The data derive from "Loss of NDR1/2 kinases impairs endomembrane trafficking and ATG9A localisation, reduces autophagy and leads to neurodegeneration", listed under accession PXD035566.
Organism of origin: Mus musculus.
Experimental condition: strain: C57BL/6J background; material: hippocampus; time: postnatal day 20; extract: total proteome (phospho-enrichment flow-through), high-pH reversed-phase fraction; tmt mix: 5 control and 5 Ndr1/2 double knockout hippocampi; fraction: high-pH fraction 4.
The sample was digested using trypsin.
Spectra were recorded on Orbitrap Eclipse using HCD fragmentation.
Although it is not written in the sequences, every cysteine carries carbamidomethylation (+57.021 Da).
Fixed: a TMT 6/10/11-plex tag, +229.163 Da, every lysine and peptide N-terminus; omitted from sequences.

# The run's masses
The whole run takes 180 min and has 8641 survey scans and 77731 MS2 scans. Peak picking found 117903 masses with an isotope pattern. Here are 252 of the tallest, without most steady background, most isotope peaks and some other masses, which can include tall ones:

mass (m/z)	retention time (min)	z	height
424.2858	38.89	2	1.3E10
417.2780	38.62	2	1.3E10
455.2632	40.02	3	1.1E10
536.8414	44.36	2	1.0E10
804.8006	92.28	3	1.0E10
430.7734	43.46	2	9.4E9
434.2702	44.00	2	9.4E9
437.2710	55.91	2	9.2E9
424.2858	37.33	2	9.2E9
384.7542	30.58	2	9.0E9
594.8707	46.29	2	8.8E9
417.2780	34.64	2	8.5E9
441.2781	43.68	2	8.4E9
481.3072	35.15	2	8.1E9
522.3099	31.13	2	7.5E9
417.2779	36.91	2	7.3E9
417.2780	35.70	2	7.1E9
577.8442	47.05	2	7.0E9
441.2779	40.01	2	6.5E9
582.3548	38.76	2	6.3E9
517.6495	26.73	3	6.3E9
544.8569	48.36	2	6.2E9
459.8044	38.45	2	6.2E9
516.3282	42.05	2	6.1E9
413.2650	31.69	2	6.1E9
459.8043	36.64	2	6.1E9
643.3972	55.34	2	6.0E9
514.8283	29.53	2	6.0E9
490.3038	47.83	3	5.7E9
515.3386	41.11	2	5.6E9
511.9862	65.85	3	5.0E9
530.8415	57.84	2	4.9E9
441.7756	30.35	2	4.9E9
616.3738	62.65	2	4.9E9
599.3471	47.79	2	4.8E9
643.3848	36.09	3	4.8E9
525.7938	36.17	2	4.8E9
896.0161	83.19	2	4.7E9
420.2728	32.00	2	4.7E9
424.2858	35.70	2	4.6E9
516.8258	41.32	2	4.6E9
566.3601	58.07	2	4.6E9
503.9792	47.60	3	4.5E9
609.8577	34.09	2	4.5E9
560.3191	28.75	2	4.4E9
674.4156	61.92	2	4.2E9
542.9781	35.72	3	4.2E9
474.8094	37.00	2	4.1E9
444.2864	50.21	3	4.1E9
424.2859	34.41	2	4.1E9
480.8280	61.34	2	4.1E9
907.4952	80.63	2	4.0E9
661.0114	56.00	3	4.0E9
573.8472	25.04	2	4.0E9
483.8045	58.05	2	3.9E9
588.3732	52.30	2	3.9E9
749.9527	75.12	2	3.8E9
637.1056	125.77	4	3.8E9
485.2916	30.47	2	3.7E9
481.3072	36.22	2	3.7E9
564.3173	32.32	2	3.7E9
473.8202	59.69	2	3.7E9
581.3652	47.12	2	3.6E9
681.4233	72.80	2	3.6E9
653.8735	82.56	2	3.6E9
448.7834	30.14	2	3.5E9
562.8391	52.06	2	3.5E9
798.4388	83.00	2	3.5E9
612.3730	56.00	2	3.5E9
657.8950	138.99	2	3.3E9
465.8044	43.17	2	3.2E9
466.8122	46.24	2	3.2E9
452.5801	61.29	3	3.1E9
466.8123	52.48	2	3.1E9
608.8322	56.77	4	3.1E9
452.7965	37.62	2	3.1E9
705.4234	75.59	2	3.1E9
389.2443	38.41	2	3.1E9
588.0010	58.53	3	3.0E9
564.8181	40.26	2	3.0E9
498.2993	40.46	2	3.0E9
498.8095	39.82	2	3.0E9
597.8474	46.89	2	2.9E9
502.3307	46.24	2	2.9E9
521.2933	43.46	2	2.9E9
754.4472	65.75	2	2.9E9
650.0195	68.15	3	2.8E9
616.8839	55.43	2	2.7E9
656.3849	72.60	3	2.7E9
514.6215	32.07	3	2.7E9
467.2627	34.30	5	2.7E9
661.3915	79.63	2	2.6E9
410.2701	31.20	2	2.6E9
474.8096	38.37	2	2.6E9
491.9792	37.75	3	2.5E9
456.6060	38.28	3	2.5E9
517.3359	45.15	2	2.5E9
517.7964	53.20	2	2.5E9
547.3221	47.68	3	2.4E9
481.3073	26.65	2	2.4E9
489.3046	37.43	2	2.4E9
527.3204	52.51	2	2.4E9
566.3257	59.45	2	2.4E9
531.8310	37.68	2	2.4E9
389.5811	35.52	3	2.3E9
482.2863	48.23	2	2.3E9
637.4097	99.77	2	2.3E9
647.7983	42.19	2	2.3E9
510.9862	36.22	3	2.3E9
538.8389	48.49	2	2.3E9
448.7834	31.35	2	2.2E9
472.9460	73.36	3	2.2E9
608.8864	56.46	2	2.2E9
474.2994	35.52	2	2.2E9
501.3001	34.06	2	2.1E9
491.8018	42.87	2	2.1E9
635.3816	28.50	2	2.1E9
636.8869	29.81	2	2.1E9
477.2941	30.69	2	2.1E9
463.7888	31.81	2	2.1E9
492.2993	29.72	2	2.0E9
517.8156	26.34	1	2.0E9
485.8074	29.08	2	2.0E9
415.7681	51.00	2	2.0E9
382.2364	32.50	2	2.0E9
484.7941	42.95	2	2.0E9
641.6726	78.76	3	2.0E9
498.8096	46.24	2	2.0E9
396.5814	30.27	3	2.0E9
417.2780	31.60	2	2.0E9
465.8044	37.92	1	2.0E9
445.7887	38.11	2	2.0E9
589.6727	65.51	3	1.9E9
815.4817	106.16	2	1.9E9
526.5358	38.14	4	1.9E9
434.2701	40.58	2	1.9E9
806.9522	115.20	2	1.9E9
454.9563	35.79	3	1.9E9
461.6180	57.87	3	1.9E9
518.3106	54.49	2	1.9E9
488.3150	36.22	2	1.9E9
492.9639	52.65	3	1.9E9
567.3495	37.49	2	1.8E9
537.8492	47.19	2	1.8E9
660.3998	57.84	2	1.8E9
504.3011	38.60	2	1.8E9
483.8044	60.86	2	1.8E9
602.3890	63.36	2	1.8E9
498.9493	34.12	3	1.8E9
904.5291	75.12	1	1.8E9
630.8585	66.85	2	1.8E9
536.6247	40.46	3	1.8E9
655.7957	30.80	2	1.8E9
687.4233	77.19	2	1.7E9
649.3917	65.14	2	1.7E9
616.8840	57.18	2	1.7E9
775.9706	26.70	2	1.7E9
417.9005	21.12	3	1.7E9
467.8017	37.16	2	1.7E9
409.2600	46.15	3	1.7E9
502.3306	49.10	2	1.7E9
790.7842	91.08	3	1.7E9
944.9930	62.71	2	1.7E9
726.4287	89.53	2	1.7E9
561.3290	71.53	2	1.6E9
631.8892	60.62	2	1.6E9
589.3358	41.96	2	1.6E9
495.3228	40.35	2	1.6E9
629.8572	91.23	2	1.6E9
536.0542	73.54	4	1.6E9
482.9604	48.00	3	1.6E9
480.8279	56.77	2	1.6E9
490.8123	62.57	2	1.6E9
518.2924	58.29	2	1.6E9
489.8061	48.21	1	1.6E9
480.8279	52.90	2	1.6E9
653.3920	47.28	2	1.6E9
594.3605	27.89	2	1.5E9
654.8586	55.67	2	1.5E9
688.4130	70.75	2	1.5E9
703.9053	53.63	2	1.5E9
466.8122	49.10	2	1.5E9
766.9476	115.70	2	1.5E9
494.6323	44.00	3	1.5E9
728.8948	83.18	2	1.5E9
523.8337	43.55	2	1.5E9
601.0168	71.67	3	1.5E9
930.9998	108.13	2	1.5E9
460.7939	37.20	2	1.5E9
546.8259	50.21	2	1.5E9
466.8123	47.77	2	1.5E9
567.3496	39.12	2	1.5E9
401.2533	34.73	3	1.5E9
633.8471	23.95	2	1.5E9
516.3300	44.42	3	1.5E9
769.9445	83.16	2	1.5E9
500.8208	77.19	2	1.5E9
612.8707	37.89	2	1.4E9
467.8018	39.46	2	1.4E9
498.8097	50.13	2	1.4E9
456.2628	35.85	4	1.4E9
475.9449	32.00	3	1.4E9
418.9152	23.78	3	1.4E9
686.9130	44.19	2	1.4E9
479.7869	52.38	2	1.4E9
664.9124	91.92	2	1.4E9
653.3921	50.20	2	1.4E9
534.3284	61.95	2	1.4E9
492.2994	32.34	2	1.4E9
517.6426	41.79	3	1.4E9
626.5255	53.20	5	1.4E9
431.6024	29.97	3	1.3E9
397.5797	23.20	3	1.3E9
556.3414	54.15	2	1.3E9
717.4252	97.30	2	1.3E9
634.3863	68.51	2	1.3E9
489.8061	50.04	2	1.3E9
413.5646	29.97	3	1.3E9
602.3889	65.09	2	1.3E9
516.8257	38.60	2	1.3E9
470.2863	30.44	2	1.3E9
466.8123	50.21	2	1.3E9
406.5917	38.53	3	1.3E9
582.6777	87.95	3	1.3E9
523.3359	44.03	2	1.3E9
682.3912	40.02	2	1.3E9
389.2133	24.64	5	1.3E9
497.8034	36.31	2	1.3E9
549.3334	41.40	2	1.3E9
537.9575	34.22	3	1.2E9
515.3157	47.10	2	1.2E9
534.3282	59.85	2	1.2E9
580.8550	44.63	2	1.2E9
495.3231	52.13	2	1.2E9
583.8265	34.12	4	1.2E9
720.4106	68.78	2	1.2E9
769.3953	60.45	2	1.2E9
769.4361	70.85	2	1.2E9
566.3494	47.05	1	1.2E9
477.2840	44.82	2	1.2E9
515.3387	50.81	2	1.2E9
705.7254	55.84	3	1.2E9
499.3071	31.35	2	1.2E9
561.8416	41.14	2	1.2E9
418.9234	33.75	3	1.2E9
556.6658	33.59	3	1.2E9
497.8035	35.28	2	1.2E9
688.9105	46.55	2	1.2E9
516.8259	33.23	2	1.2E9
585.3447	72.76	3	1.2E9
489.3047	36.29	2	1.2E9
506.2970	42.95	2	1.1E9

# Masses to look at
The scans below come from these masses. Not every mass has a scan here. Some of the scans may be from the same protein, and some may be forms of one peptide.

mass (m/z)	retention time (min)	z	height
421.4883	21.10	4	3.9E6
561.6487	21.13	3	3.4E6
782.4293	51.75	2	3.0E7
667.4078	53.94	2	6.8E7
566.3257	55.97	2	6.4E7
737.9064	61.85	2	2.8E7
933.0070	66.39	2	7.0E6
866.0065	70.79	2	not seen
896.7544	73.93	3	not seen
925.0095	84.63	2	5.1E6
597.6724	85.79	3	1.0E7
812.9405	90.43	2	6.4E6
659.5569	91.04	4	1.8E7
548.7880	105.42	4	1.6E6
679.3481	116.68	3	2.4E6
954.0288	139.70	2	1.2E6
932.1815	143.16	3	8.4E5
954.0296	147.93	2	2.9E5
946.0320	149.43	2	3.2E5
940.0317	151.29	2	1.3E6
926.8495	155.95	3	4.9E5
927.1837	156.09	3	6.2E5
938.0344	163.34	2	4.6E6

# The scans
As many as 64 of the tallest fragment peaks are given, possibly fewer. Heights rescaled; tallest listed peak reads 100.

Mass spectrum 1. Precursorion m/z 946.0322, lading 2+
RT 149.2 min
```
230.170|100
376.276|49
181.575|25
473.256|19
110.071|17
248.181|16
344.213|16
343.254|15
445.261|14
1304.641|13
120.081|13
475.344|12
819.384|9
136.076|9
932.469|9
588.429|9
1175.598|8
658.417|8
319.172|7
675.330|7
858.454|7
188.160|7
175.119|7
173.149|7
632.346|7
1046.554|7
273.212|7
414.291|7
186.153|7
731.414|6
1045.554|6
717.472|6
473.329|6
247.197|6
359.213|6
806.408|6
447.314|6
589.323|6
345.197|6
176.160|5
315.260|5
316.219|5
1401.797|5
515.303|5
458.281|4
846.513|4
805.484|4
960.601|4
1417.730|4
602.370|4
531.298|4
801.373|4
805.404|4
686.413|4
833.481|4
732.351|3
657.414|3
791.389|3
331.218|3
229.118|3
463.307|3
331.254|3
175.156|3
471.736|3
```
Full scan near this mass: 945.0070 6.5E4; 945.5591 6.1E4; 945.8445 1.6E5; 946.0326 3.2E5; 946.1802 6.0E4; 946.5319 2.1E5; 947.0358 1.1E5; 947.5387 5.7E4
Identified fragments: 230.170 is cleaved tag, 316.219 is a1, 344.213 is b1, 376.276 is y1, 445.261 is a2, 473.256 is b2, 475.344 is y2, 588.429 is y3, 675.330 is b3, 717.472 is y4, 732.351 is b4, 791.389 is a5, 801.373 is b5-H2O, 819.384 is b5, 846.513 is y5, 932.469 is b6, 1045.554 is b7, 1046.554 is b7 M+1
Peptide: NEW(ox)GSLLEELVK - 0.90
Source protein: ATP-dependent 6-phosphofructokinase, liver type (Pfkl, P12382)

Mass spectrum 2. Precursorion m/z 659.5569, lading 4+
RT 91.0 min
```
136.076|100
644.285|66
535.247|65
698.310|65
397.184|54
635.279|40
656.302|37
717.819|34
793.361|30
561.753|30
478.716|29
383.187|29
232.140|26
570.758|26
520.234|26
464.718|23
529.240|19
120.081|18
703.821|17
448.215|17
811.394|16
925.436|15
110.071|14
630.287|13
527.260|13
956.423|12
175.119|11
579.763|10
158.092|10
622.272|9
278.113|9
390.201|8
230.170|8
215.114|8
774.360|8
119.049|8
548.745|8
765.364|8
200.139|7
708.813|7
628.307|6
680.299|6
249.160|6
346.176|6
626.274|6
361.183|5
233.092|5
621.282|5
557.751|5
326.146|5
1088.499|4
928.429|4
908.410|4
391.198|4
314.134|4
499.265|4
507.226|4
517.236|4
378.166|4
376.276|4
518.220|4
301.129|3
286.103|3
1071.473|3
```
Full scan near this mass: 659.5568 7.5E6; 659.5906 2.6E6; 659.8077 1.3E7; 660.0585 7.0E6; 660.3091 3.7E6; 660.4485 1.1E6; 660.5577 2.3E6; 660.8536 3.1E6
Identified fragments: 110.071 is imm. H, 120.081 is imm. F, 136.076 is imm. Y, 158.092 is y1-NH3, 175.119 is y1, 215.114 is y2-NH3, 230.170 is cleaved tag, 232.140 is y2, 278.113 is YN internal, 301.129 is HY internal, 361.183 is y3, 378.166 is TEF internal, 390.201 is b1, 391.198 is LYN internal, 397.184 is b4(2+), 448.215 is y4, 478.716 is b5(2+), 499.265 is a2, 517.236 is y5-H2O, 518.220 is y5-NH3, 520.234 is b6-H2O(2+), 527.260 is b2, 529.240 is b6(2+), 535.247 is y5, 570.758 is b7-H2O(2+), 579.763 is b7(2+), 628.307 is a3, 635.279 is b8-H2O(2+), 644.285 is b8(2+), 656.302 is b3, 680.299 is y6-H2O, 698.310 is y6, 708.813 is b9-H2O(2+), 717.819 is b9(2+), 765.364 is a4, 774.360 is b10(2+), 793.361 is b4, 811.394 is y7, 908.410 is y8-NH3, 925.436 is y8, 928.429 is a5, 956.423 is b5, 1071.473 is y9-NH3, 1088.499 is y9
Peptide: CHEHYTTEFLYNLYSSEGR - 0.99
Source protein: ATP-dependent 6-phosphofructokinase, liver type (Pfkl, P12382)

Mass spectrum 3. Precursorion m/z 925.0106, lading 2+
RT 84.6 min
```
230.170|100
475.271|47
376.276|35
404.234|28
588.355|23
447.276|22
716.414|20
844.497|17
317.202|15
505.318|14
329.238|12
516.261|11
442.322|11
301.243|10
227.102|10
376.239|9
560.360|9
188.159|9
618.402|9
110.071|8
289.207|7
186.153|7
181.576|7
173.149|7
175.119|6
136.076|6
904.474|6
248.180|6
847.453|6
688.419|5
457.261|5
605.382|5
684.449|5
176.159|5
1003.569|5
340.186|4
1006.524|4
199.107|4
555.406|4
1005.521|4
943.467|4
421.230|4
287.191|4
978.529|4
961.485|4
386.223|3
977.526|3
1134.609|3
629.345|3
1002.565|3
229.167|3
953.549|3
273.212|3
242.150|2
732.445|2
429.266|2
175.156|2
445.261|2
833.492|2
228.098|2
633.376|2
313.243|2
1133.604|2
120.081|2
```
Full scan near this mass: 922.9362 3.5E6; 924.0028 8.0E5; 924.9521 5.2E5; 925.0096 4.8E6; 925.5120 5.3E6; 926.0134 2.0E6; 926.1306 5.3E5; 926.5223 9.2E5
Identified fragments: 199.107 is TP internal, 227.102 is PE internal, 230.170 is cleaved tag, 242.150 is IQ internal, 289.207 is a1, 317.202 is b1, 340.186 is PEL internal, 376.239 is a2, 376.276 is y1, 386.223 is b2-H2O, 404.234 is b2, 447.276 is a3, 457.261 is b3-H2O, 475.271 is b3, 505.318 is y2, 560.360 is a4, 588.355 is b4, 618.402 is y3, 688.419 is a5, 716.414 is b5, 844.497 is y5, 847.453 is b6, 904.474 is b7, 977.526 is a8, 978.529 is a8 M+1, 1002.565 is y7, 1005.521 is b8, 1006.524 is b8 M+1, 1133.604 is y8
Peptide: SSAIQMGTPELEK - 0.99
Source protein: A-kinase anchor protein 5 (Akap5, D3YVF0)

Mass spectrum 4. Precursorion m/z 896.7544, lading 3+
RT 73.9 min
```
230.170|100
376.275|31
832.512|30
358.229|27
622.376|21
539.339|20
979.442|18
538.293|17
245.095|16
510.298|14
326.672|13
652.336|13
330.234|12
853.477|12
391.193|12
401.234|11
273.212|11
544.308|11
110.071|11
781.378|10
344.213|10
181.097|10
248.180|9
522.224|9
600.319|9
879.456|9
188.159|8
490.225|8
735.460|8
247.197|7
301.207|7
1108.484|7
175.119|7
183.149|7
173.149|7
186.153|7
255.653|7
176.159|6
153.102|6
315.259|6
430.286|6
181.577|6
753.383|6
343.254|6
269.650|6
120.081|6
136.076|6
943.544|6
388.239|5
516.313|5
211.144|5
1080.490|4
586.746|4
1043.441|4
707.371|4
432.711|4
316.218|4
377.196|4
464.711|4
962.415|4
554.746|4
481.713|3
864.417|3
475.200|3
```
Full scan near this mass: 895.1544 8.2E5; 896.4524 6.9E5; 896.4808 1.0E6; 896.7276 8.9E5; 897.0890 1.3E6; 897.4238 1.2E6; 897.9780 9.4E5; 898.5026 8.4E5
Identified fragments: none
Peptide: none found

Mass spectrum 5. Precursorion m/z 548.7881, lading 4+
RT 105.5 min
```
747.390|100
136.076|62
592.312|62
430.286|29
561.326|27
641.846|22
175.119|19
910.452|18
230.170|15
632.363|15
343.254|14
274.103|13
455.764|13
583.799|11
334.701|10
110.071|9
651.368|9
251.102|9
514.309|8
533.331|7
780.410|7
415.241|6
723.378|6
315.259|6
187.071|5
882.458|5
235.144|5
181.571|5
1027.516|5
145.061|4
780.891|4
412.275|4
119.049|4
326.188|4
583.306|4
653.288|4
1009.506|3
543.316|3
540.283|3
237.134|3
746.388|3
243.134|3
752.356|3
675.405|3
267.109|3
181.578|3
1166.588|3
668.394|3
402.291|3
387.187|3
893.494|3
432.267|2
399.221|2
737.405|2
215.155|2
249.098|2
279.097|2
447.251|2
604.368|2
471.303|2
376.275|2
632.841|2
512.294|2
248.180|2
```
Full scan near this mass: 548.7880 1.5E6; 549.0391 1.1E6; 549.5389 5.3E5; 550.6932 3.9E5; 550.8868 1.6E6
Identified fragments: 110.071 is imm. H, 136.076 is imm. Y, 145.061 is SG internal, 175.119 is y1, 187.071 is AD internal, 230.170 is cleaved tag, 237.134 is HV internal, 243.134 is EL internal, 249.098 is EH-H2O internal, 251.102 is DY-CO internal, 267.109 is EH internal, 274.103 is SGE internal, 279.097 is DY internal, 315.259 is a1, 326.188 is y5-NH3(2+), 334.701 is y5(2+), 343.254 is b1, 387.187 is SGEL internal, 399.221 is y6(2+), 402.291 is a2, 412.275 is b2-H2O, 415.241 is y3-NH3, 430.286 is b2, 432.267 is y3, 447.251 is y7-NH3(2+), 455.764 is y7(2+), 514.309 is y4-NH3, 533.331 is a3, 540.283 is y9-NH3(2+), 543.316 is b3-H2O, 561.326 is b3, 583.306 is y10-H2O(2+), 583.799 is y10-NH3(2+), 592.312 is y10(2+), 604.368 is a4, 632.363 is b4, 632.841 is y11-H2O(2+), 641.846 is y11(2+), 651.368 is y5-NH3, 668.394 is y5, 723.378 is y12(2+), 747.390 is b5, 780.410 is y6-NH3, 780.891 is y13(2+), 882.458 is a6, 893.494 is y7-NH3, 910.452 is b6, 1166.588 is y10-NH3
Peptide: ISMADYVSGELEHVTRR - 0.99
Source protein: ATP-dependent 6-phosphofructokinase, liver type (Pfkl, P12382)

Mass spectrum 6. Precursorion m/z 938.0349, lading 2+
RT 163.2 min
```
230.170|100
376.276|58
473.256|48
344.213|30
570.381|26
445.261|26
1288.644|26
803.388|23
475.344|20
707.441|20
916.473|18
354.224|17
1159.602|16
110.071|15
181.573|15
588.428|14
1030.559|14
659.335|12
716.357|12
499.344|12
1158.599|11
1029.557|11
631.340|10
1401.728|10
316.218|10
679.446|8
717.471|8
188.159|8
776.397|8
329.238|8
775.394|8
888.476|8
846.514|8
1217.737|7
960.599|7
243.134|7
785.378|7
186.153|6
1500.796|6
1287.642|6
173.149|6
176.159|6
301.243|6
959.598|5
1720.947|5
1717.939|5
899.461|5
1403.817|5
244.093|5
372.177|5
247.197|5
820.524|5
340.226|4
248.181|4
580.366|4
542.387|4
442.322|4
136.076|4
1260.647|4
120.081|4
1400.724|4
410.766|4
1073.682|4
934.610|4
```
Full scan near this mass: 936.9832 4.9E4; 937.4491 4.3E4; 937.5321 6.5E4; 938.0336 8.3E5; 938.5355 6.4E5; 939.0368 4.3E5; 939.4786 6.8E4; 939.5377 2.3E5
Compared with scan 1, this peptide measures about 15.99 Da lighter. The peaks in common include scan 1's b1, b2, y1, y2, y3, y4 and y5. Moved by the same mass: that scan's b3 to 659.335, b4 to 716.357, b5 to 803.388, b6 to 916.473, b7 to 1029.557.
Identified fragments: 230.170 is cleaved tag, 243.134 is LE internal, 316.218 is a1, 344.213 is b1, 372.177 is LEE internal, 376.276 is y1, 445.261 is a2, 473.256 is b2, 475.344 is y2, 580.366 is y8(2+), 588.428 is y3, 631.340 is a3, 659.335 is b3, 716.357 is b4, 717.471 is y4, 775.394 is a5, 785.378 is b5-H2O, 803.388 is b5, 846.514 is y5, 888.476 is a6, 916.473 is b6, 959.598 is y6, 1029.557 is b7, 1030.559 is b7 M+1, 1158.599 is b8, 1287.642 is b9, 1400.724 is b10
Peptide: NEWGSLLEELVK - 0.99
Source protein: ATP-dependent 6-phosphofructokinase, liver type (Pfkl, P12382)

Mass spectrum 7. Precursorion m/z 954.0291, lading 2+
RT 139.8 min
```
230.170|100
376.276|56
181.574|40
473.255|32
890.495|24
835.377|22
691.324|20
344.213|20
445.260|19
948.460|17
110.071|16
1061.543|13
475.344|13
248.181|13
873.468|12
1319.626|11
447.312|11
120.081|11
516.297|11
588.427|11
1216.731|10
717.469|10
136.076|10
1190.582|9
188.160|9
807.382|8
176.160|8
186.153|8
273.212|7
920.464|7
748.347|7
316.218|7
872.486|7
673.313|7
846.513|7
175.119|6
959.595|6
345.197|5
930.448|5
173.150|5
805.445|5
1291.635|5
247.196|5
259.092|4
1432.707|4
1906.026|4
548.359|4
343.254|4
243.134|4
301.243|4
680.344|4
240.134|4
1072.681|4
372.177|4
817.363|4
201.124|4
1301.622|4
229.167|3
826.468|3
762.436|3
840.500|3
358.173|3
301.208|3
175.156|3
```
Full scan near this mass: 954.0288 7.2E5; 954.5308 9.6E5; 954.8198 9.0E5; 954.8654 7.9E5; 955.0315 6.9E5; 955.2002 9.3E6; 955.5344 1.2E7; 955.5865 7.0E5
Against scan 6, the neutral mass is about 31.99 Da heavier. The peaks in common include that scan's b1, b2, y1, y2, y3, y4, y5 and y6. Shifted by that mass: scan 6's b3 to 691.324, b4 to 748.347, b5 to 835.377, b6 to 948.460, b7 to 1061.543.
Identified fragments: 201.124 is SL internal, 230.170 is cleaved tag, 243.134 is LE internal, 259.092 is EE internal, 316.218 is a1, 344.213 is b1, 372.177 is LEE internal, 376.276 is y1, 445.260 is a2, 473.255 is b2, 475.344 is y2, 588.427 is y3, 673.313 is b3-H2O, 691.324 is b3, 717.469 is y4, 748.347 is b4, 807.382 is a5, 817.363 is b5-H2O, 835.377 is b5, 846.513 is y5, 920.464 is a6, 930.448 is b6-H2O, 948.460 is b6, 959.595 is y6, 1061.543 is b7, 1072.681 is y7, 1190.582 is b8, 1216.731 is y9, 1291.635 is a9, 1301.622 is b9-H2O, 1319.626 is b9, 1432.707 is b10
Peptide: NEW(diox)GSLLEELVK - 0.90
Source protein: ATP-dependent 6-phosphofructokinase, liver type (Pfkl, P12382)

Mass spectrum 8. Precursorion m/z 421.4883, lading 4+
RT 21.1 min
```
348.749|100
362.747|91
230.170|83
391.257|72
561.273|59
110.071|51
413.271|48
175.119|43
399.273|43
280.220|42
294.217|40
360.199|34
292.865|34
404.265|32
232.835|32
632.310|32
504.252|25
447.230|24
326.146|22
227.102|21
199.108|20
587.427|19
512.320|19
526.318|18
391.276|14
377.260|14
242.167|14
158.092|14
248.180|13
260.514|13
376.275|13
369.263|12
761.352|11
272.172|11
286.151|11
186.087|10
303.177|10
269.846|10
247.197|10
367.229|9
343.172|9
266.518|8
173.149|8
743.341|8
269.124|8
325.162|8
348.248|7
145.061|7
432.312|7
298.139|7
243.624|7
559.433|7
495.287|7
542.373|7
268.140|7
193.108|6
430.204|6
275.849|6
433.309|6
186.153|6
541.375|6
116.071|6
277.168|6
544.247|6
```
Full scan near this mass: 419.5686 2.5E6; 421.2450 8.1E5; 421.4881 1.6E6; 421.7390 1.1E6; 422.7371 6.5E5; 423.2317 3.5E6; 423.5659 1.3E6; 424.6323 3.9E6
Identified fragments: 110.071 is imm. H, 145.061 is GS internal, 158.092 is y1-NH3, 175.119 is y1, 186.087 is GQ internal, 199.108 is TP internal, 227.102 is PE internal, 230.170 is cleaved tag, 242.167 is b2(3+), 243.624 is y5-H2O(2+), 275.849 is b3(3+), 286.151 is y2-NH3, 294.217 is b1(2+), 298.139 is PEA internal, 303.177 is y2, 343.172 is y3-NH3, 360.199 is y3, 362.747 is b2(2+), 404.265 is b3-H2O(2+), 413.271 is b3(2+), 430.204 is y4-NH3, 447.230 is y4, 504.252 is y5, 526.318 is b5(2+), 544.247 is y6-NH3, 559.433 is a1, 561.273 is y6, 587.427 is b1, 632.310 is y7, 743.341 is y8-H2O, 761.352 is y8
Peptide: KHTPEAGGSGQR - 0.99
Source protein: A-kinase anchor protein 5 (Akap5, D3YVF0)

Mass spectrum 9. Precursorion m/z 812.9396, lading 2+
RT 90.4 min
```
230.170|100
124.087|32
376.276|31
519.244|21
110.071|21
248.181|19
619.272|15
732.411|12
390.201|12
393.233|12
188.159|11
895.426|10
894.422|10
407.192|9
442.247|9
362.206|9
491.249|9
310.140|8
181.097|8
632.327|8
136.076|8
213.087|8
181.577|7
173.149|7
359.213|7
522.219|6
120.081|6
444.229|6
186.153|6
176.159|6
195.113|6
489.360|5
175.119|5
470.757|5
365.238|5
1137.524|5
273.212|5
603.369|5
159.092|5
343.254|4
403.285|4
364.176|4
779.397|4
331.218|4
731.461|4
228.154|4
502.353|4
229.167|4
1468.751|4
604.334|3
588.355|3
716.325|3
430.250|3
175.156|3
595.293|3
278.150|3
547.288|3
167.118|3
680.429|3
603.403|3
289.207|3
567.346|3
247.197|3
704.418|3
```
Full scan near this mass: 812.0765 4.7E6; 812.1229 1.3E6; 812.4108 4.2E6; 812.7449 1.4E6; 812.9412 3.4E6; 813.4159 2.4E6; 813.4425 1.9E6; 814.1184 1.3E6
Identified fragments: 120.081 is imm. F, 230.170 is cleaved tag, 362.206 is a1, 376.276 is y1, 390.201 is b1, 489.360 is y2, 491.249 is a2, 519.244 is b2, 603.403 is y3, 604.334 is a3, 632.327 is b3, 731.461 is y4, 779.397 is b4, 894.422 is b5, 895.426 is b5 M+1
Peptide: CELFDQNLK - 0.99
Source protein: Trafficking protein particle complex subunit 4 (Trappc4, Q9ES56)

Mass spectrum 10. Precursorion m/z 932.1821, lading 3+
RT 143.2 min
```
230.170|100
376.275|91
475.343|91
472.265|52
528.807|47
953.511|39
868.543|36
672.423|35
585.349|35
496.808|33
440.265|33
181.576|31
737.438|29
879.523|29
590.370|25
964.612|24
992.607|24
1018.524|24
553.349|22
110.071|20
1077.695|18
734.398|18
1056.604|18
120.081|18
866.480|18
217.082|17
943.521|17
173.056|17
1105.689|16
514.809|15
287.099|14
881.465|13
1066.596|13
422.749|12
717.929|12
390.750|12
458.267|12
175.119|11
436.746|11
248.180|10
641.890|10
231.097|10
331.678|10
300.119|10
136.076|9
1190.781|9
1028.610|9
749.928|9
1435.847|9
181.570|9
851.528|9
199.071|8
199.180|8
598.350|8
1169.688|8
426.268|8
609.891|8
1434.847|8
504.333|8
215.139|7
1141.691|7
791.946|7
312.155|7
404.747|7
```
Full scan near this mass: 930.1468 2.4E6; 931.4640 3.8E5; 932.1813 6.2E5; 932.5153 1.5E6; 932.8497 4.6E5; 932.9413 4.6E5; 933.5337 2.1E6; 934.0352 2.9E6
Identified fragments: 120.081 is imm. F, 199.071 is TD-H2O internal, 215.139 is IT internal, 217.082 is TD internal, 230.170 is cleaved tag, 231.097 is TE internal, 331.678 is b3(2+), 376.275 is y1, 436.746 is b5(2+), 472.265 is b6(2+), 475.343 is y2, 528.807 is b7(2+), 585.349 is b8(2+), 590.370 is y3, 598.350 is b3-CH4SO, 641.890 is b9(2+), 737.438 is y4, 749.928 is b11(2+), 791.946 is b12-NH3(2+), 866.480 is y5, 879.523 is b6-CH4SO, 943.521 is b6, 953.511 is y6, 992.607 is b7-CH4SO, 1028.610 is a7, 1056.604 is b7, 1066.596 is y7, 1105.689 is b8-CH4SO, 1141.691 is a8, 1169.688 is b8, 1434.847 is b11-CH4SO, 1435.847 is b11-CH4SO M+1
Peptide: RM(ox)EPIAIIITDTEISEFDVK - 0.99
Source protein: A-kinase anchor protein 5 (Akap5, D3YVF0)

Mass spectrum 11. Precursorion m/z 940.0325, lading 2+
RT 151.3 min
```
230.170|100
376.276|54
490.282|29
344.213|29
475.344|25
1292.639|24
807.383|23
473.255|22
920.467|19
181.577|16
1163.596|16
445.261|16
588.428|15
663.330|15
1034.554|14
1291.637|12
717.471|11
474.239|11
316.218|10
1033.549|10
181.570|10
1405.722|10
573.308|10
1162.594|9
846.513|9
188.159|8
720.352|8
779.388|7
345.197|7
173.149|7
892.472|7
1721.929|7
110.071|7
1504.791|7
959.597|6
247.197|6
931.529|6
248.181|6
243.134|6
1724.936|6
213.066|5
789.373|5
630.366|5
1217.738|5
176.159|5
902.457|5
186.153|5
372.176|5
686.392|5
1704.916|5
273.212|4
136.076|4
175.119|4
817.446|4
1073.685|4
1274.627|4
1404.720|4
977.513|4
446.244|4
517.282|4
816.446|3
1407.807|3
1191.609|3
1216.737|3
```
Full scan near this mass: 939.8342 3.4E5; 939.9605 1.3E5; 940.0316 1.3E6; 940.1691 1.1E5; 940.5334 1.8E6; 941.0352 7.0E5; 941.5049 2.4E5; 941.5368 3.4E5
Relative to scan 6, the neutral mass is about 4.00 Da heavier. The peaks in common include scan 6's b1, b2, y1, y2, y3, y4, y5 and y6. Moved by the same mass: scan 6's b3 to 663.330, b4 to 720.352, b5 to 807.383, b6 to 920.467, b7 to 1033.549.
Identified fragments: 230.170 is cleaved tag, 243.134 is LE internal, 316.218 is a1, 344.213 is b1, 372.176 is LEE internal, 376.276 is y1, 445.261 is a2, 473.255 is b2, 475.344 is y2, 588.428 is y3, 663.330 is b3, 717.471 is y4, 720.352 is b4, 779.388 is a5, 789.373 is b5-H2O, 807.383 is b5, 846.513 is y5, 892.472 is a6, 902.457 is b6-H2O, 920.467 is b6, 959.597 is y6, 1033.549 is b7, 1162.594 is b8, 1216.737 is y9, 1291.637 is b9, 1404.720 is b10
Peptide: NEW(kyn)GSLLEELVK - 0.90
Source protein: ATP-dependent 6-phosphofructokinase, liver type (Pfkl, P12382)

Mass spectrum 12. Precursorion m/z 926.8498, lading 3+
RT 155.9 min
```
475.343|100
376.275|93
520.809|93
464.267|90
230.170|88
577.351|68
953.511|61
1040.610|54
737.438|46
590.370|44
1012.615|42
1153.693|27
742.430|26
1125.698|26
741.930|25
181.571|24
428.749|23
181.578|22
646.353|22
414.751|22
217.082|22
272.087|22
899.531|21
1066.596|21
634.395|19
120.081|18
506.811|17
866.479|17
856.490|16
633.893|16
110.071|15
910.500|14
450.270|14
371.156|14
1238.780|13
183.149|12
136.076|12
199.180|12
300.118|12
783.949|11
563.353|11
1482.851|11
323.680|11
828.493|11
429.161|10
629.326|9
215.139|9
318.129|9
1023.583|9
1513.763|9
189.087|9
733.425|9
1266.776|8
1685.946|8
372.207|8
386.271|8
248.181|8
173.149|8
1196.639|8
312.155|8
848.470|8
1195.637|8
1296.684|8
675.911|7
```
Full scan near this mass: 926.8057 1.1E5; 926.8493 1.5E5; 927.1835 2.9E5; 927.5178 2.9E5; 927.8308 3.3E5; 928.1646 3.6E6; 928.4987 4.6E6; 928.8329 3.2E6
Relative to scan 10, this peptide measures about 16.00 Da lighter. Recurring here: scan 10's y1, y2, y3, y4, y5, y6 and y7. Moved by the same mass, divided by the ion's charge: that scan's b3(2+) to 323.680, b5(2+) to 428.749, b6(2+) to 464.267, b7 to 1040.610, b7(2+) to 520.809.
Identified fragments: 120.081 is imm. F, 189.087 is TD-CO internal, 215.139 is IT internal, 217.082 is TD internal, 230.170 is cleaved tag, 300.118 is TDT-H2O internal, 318.129 is TDT internal, 323.680 is b3(2+), 372.207 is b4(2+), 376.275 is y1, 386.271 is b1, 428.749 is b5(2+), 464.267 is b6(2+), 475.343 is y2, 520.809 is b7(2+), 577.351 is b8(2+), 590.370 is y3, 629.326 is b3-NH3, 633.893 is b9(2+), 634.395 is b9(2+) M+1, 646.353 is b3, 737.438 is y4, 741.930 is b11(2+), 742.430 is b11(2+) M+1, 828.493 is a5, 848.470 is y5-H2O, 856.490 is b5, 866.479 is y5, 910.500 is b6-NH3, 953.511 is y6, 1012.615 is a7, 1023.583 is b7-NH3, 1040.610 is b7, 1066.596 is y7, 1125.698 is a8, 1153.693 is b8, 1195.637 is y8, 1196.639 is y8 M+1, 1238.780 is a9, 1266.776 is b9, 1296.684 is y9, 1482.851 is b11
Peptide: RMEPIAIIITDTEISEFDVK - 0.99
Source protein: A-kinase anchor protein 5 (Akap5, D3YVF0)

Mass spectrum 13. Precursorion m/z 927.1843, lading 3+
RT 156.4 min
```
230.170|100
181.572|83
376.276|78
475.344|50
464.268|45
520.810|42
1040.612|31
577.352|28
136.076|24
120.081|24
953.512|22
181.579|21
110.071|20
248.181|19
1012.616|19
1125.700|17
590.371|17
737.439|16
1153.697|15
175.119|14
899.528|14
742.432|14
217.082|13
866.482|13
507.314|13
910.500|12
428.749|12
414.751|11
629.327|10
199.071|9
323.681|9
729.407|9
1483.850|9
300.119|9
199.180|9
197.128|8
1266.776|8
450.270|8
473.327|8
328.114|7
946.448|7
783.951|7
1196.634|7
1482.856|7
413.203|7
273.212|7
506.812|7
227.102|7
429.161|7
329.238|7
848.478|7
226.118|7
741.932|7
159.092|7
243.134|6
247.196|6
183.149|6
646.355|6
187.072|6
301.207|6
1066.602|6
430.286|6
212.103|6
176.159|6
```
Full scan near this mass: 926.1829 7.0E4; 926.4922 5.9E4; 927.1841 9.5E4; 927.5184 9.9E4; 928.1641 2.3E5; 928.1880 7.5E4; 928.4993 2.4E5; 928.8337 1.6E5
Identified fragments: 120.081 is imm. F, 199.071 is TD-H2O internal, 217.082 is TD internal, 227.102 is EP internal, 230.170 is cleaved tag, 243.134 is EI internal, 323.681 is b3(2+), 376.276 is y1, 428.749 is b5(2+), 464.268 is b6(2+), 475.344 is y2, 520.810 is b7(2+), 577.352 is b8(2+), 590.371 is y3, 629.327 is b3-NH3, 646.355 is b3, 737.439 is y4, 741.932 is b11(2+), 742.432 is b11(2+) M+1, 848.478 is y5-H2O, 866.482 is y5, 910.500 is b6-NH3, 953.512 is y6, 1012.616 is a7, 1040.612 is b7, 1066.602 is y7, 1125.700 is a8, 1153.697 is b8, 1266.776 is b9, 1482.856 is b11, 1483.850 is b11 M+1
Peptide: RMEPIAIIITDTEISEFDVK isolated at M+1 - 0.99
Source protein: A-kinase anchor protein 5 (Akap5, D3YVF0)

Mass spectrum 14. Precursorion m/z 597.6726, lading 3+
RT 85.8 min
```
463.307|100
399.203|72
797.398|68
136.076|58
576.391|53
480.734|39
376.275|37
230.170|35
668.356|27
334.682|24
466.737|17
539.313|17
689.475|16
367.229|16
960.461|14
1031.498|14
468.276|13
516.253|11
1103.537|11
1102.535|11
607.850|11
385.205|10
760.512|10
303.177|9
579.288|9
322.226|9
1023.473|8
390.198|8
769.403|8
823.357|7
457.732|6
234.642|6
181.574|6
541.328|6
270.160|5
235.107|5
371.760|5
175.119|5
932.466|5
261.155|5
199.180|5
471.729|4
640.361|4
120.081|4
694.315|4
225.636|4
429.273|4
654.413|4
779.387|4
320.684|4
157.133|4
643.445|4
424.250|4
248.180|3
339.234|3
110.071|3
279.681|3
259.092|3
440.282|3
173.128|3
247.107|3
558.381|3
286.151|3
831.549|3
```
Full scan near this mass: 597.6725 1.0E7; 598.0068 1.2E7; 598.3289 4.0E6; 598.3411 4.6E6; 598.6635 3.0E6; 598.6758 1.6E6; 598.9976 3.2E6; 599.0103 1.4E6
Identified fragments: 110.071 is imm. H, 136.076 is imm. Y, 225.636 is b2-H2O(2+), 230.170 is cleaved tag, 234.642 is b2(2+), 235.107 is YA internal, 259.092 is EE internal, 261.155 is b3-H2O(2+), 270.160 is b3(2+), 334.682 is b4(2+), 339.234 is a1, 367.229 is b1, 376.275 is y1, 390.198 is b5-H2O(2+), 399.203 is b5(2+), 440.282 is a2, 463.307 is y2, 468.276 is b2, 471.729 is b6-H2O(2+), 480.734 is b6(2+), 516.253 is b7(2+), 539.313 is b3, 558.381 is y3-H2O, 576.391 is y3, 640.361 is a4, 668.356 is b4, 689.475 is y4, 760.512 is y5, 769.403 is a5, 779.387 is b5-H2O, 797.398 is b5, 831.549 is y6, 932.466 is a6, 960.461 is b6, 1031.498 is b7, 1102.535 is b8, 1103.537 is b8 M+1
Peptide: HTAEEYAALLSK - 0.99
Source protein: NmrA-like family domain-containing protein 1 (Nmral1, Q8K2T1)
Likely co-fragmented peptide: RATIVSLEDFEQR/3 at m/z 598.33, with 175.119 is y1, 303.177 is y2, 579.288 is y4, 694.315 is y5, 823.357 is y6, 1023.473 is y8

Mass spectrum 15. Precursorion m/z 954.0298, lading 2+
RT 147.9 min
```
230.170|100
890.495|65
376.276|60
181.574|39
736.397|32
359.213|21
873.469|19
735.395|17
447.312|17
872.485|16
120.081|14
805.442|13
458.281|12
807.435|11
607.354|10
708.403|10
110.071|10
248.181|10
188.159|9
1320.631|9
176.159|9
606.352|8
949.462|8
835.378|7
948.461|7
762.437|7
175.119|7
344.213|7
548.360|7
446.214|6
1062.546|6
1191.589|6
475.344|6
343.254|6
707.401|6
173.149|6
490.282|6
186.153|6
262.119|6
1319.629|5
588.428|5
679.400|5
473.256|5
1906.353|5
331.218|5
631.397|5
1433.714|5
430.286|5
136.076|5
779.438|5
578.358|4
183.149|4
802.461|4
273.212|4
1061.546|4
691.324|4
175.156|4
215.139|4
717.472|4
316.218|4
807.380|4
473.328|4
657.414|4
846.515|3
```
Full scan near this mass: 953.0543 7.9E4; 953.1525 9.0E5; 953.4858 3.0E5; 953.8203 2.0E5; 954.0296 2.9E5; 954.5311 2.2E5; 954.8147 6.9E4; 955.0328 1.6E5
Same precursor as scan 7, but 8 min later. The peaks in common include that scan's b6, b7, b9, y1, y2, y3, y4 and y5.
Identified fragments: 230.170 is cleaved tag, 316.218 is a1, 344.213 is b1, 376.276 is y1, 473.256 is b2, 475.344 is y2, 588.428 is y3, 691.324 is b3, 717.472 is y4, 807.380 is a5, 835.378 is b5, 846.515 is y5, 948.461 is b6, 949.462 is b6 M+1, 1061.546 is b7, 1319.629 is b9
Peptide: NEW(diox)GSLLEELVK - 0.90
Source protein: ATP-dependent 6-phosphofructokinase, liver type (Pfkl, P12382)

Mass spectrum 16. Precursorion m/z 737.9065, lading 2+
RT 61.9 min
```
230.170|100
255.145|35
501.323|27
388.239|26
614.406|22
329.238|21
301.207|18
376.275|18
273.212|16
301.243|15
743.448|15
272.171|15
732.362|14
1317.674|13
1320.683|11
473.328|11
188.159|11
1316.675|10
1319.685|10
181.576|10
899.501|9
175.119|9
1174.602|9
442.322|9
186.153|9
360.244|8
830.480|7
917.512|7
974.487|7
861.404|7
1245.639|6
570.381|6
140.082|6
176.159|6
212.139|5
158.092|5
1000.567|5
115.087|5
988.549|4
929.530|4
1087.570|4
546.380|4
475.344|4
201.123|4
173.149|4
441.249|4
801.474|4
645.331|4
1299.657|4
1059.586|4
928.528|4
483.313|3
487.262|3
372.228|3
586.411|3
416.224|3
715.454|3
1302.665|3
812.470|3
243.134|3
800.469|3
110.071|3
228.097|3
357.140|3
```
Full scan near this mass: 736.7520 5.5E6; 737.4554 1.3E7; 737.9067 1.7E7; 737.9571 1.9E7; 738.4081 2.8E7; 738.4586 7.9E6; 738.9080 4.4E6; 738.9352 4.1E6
Identified fragments: 158.092 is y1-NH3, 175.119 is y1, 201.123 is SL internal, 230.170 is cleaved tag, 243.134 is LE internal, 255.145 is y2-NH3, 272.171 is y2, 273.212 is a1, 301.207 is b1, 360.244 is a2, 388.239 is b2, 416.224 is y4, 473.328 is a3, 483.313 is b3-H2O, 487.262 is y5, 501.323 is b3, 586.411 is a4, 614.406 is b4, 645.331 is y7, 715.454 is a5, 732.362 is y8, 743.448 is b5, 812.470 is b6-H2O, 830.480 is b6, 861.404 is y9, 899.501 is b7-H2O, 917.512 is b7, 974.487 is y10, 988.549 is b8, 1059.586 is b9, 1087.570 is y11, 1174.602 is y12
Peptide: ASLLESSAAGSPR - 0.99
Source protein: A-kinase anchor protein 5 (Akap5, D3YVF0)

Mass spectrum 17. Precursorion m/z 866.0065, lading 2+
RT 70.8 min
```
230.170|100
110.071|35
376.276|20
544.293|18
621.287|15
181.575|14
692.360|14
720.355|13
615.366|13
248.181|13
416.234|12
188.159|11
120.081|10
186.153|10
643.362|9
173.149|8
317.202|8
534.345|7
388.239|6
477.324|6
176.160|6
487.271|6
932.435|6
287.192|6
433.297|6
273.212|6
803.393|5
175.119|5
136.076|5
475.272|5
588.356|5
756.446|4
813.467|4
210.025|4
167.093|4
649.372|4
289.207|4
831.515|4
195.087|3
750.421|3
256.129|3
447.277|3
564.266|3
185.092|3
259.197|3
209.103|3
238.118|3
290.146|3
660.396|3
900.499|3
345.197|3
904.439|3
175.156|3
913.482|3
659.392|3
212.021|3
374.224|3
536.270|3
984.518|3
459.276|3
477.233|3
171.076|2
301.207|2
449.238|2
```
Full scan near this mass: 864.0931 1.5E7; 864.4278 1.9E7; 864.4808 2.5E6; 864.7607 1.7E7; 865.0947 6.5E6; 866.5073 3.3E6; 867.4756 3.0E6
Identified fragments: 230.170 is cleaved tag, 238.118 is PSA-H2O internal, 256.129 is PSA internal, 259.197 is a1, 287.192 is b1, 376.276 is y1, 388.239 is a2, 416.234 is b2, 459.276 is a3, 477.324 is y2, 487.271 is b3, 544.293 is b4, 615.366 is a5, 643.362 is b5, 756.446 is b6, 813.467 is b7, 831.515 is y6, 900.499 is b8
Peptide: GEAGVLGSPSAVTK - 0.99
Source protein: Unconventional myosin-IXa (Myo9a, Q8C170)

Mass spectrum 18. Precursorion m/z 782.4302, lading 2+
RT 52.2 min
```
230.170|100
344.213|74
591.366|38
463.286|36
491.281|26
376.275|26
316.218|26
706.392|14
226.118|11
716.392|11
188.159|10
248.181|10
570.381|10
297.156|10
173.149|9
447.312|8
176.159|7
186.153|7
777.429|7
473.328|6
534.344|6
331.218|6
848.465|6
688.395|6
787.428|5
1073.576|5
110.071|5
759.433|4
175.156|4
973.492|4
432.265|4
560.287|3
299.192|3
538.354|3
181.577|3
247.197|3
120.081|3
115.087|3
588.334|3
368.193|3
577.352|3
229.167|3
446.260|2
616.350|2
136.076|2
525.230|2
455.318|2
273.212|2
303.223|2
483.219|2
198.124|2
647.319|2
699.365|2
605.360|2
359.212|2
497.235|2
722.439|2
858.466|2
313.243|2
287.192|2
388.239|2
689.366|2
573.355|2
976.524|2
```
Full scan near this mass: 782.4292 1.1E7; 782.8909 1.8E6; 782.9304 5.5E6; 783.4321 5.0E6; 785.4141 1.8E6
Identified fragments: 120.081 is imm. F, 198.124 is PQ-CO internal, 226.118 is PQ internal, 230.170 is cleaved tag, 297.156 is PQA internal, 316.218 is a1, 344.213 is b1, 368.193 is PQAA internal, 376.275 is y1, 447.312 is y2, 463.286 is a2, 483.219 is PQAAN(deam) internal, 491.281 is b2, 534.344 is y3, 573.355 is y4-H2O, 588.334 is b3, 591.366 is y4, 688.395 is a4, 689.366 is y5-NH3, 699.365 is b4-NH3, 706.392 is y5, 716.392 is b4, 759.433 is a5, 777.429 is y6, 787.428 is b5, 848.465 is y7, 858.466 is b6, 973.492 is b7, 976.524 is y8, 1073.576 is y9
Peptide: NFPQAAN(deam)GSAK - 0.99
Source protein: Acyl-protein thioesterase 2 (Lypla2, Q9WTL7)

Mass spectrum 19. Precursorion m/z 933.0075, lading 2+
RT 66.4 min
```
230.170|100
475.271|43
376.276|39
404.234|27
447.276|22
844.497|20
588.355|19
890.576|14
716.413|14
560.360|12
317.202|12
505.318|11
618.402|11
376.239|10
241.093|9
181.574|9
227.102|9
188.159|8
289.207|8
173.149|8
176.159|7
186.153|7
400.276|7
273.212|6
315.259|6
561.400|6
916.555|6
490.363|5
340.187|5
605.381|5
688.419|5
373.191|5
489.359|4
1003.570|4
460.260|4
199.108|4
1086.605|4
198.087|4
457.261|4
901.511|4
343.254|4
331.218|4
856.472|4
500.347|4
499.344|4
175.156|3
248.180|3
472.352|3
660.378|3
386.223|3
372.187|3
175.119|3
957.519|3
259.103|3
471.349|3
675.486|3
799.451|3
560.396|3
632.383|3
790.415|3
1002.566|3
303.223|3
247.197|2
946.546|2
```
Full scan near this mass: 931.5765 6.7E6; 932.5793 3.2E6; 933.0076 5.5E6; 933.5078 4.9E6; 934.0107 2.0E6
Compared with scan 3, the neutral mass is about 15.99 Da heavier. Recurring here: scan 3's b3, b4, b5, y1, y2, y3, y5 and y7.
Identified fragments: 199.108 is TP internal, 227.102 is PE internal, 230.170 is cleaved tag, 289.207 is a1, 317.202 is b1, 340.187 is PEL internal, 376.239 is a2, 376.276 is y1, 386.223 is b2-H2O, 404.234 is b2, 447.276 is a3, 457.261 is b3-H2O, 475.271 is b3, 505.318 is y2, 560.360 is a4, 588.355 is b4, 618.402 is y3, 688.419 is a5, 716.413 is b5, 799.451 is b6-CH4SO, 844.497 is y5, 856.472 is b7-CH4SO, 957.519 is b8-CH4SO, 1002.566 is y7
Peptide: SSAIQM(ox)GTPELEK - 0.99
Source protein: A-kinase anchor protein 5 (Akap5, D3YVF0)

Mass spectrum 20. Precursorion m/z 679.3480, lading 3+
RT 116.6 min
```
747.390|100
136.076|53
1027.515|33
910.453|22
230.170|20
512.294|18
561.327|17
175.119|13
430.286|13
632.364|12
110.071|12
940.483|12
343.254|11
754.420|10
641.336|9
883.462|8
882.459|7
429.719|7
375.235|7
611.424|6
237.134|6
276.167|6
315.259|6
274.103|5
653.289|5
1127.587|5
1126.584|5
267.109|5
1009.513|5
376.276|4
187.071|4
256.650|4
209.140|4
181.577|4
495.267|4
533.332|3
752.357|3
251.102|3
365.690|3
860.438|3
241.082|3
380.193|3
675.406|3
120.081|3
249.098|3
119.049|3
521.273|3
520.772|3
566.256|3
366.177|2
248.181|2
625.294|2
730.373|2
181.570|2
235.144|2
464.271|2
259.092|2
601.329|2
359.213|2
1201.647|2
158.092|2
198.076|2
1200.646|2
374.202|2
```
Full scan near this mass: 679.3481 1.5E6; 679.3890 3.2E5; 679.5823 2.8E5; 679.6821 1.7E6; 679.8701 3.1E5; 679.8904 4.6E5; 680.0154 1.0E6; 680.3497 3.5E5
Relative to scan 5, the neutral mass is about 156.10 Da lighter. Shared peaks include that scan's b1, b2, b3, b4, b5, b6 and y1. Shifted by that mass, divided by the ion's charge: that scan's y3 to 276.167 (y2 here), y5 to 512.294 (y4 here), y5(2+) to 256.650 (y4(2+) here).
Identified fragments: 110.071 is imm. H, 136.076 is imm. Y, 158.092 is y1-NH3, 175.119 is y1, 187.071 is AD internal, 209.140 is HV-CO internal, 230.170 is cleaved tag, 237.134 is HV internal, 249.098 is EH-H2O internal, 256.650 is y4(2+), 267.109 is EH internal, 274.103 is SGE internal, 276.167 is y2, 315.259 is a1, 343.254 is b1, 366.177 is EHV internal, 375.235 is y3, 380.193 is LEH internal, 430.286 is b2, 495.267 is y4-NH3, 512.294 is y4, 533.332 is a3, 561.327 is b3, 632.364 is b4, 641.336 is y5, 747.390 is b5, 754.420 is y6, 882.459 is a6, 883.462 is y7, 910.453 is b6, 940.483 is y8, 1009.513 is b7, 1027.515 is y9, 1126.584 is y10, 1127.587 is y10 M+1
Peptide: ISMADYVSGELEHVTR - 0.99
Source protein: ATP-dependent 6-phosphofructokinase, liver type (Pfkl, P12382)

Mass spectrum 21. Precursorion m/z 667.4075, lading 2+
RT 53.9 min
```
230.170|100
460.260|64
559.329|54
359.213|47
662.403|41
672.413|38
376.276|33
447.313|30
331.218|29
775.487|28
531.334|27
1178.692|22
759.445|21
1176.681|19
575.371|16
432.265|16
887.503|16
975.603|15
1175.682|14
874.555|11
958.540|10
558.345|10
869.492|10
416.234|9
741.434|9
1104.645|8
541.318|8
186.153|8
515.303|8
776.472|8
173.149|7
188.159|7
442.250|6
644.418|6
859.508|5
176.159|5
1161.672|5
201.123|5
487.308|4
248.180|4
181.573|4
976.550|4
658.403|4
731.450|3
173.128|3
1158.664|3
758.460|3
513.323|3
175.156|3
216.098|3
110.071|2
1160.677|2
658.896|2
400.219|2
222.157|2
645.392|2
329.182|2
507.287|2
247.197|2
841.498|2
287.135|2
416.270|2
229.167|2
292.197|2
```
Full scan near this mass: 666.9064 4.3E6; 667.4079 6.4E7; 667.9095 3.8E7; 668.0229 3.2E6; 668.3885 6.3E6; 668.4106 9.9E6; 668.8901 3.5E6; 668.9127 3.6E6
Identified fragments: 173.128 is TV-CO internal, 201.123 is TV internal, 216.098 is SQ internal, 230.170 is cleaved tag, 287.135 is SQA internal, 329.182 is LSQ internal, 331.218 is a1, 359.213 is b1, 376.276 is y1, 400.219 is LSQA internal, 432.265 is a2, 442.250 is b2-H2O, 447.313 is y2, 460.260 is b2, 531.334 is a3, 541.318 is b3-H2O, 558.345 is y3-NH3, 559.329 is b3, 575.371 is y3, 644.418 is a4, 658.403 is parent-H2O(2+), 658.896 is parent-NH3(2+), 662.403 is y4, 672.413 is b4, 731.450 is a5, 741.434 is b5-H2O, 758.460 is y5-NH3, 759.445 is b5, 775.487 is y5, 859.508 is a6, 869.492 is b6-H2O, 874.555 is y6, 887.503 is b6, 958.540 is b7, 975.603 is y7
Peptide: ETVLSQAK - 0.99
Source protein: A-kinase anchor protein 5 (Akap5, D3YVF0)

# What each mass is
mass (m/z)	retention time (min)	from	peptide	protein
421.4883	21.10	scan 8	KHTPEAGGSGQR	Akap5
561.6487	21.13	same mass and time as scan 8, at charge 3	KHTPEAGGSGQR	Akap5
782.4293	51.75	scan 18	NFPQAAN(deam)GSAK	Lypla2
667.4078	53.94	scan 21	ETVLSQAK	Akap5
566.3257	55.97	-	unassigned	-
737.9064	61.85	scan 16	ASLLESSAAGSPR	Akap5
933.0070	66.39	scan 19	SSAIQM(ox)GTPELEK	Akap5
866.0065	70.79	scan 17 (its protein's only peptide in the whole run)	GEAGVLGSPSAVTK	Myo9a (rests on one peptide)
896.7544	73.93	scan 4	unassigned	-
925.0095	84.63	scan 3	SSAIQMGTPELEK	Akap5
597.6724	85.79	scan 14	HTAEEYAALLSK	Nmral1
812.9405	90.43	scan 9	CELFDQNLK	Trappc4
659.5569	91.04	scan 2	CHEHYTTEFLYNLYSSEGR	Pfkl
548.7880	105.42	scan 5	ISMADYVSGELEHVTRR	Pfkl
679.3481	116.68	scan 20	ISMADYVSGELEHVTR	Pfkl
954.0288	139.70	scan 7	NEW(diox)GSLLEELVK	Pfkl
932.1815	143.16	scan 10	RM(ox)EPIAIIITDTEISEFDVK	Akap5
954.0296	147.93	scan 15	NEW(diox)GSLLEELVK	Pfkl
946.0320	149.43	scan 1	NEW(ox)GSLLEELVK	Pfkl
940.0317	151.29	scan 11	NEW(kyn)GSLLEELVK	Pfkl
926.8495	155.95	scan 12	RMEPIAIIITDTEISEFDVK	Akap5
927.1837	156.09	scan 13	RMEPIAIIITDTEISEFDVK isolated at M+1	Akap5
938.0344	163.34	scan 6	NEWGSLLEELVK	Pfkl

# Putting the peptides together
- Scans 1, 2, 5, 6, 7, 11, 15 and 20: 4 peptides of ATP-dependent 6-phosphofructokinase, liver type (Pfkl, P12382). These scans cover residues 130-141, 630-648 and 756-772 of its 780 residues.
- Scans 3, 8, 10, 12, 13, 16, 19 and 21: 5 peptides of A-kinase anchor protein 5 (Akap5, D3YVF0). These scans cover residues 60-71, 213-225, 241-253, 361-368 and 652-671 of its 745 residues.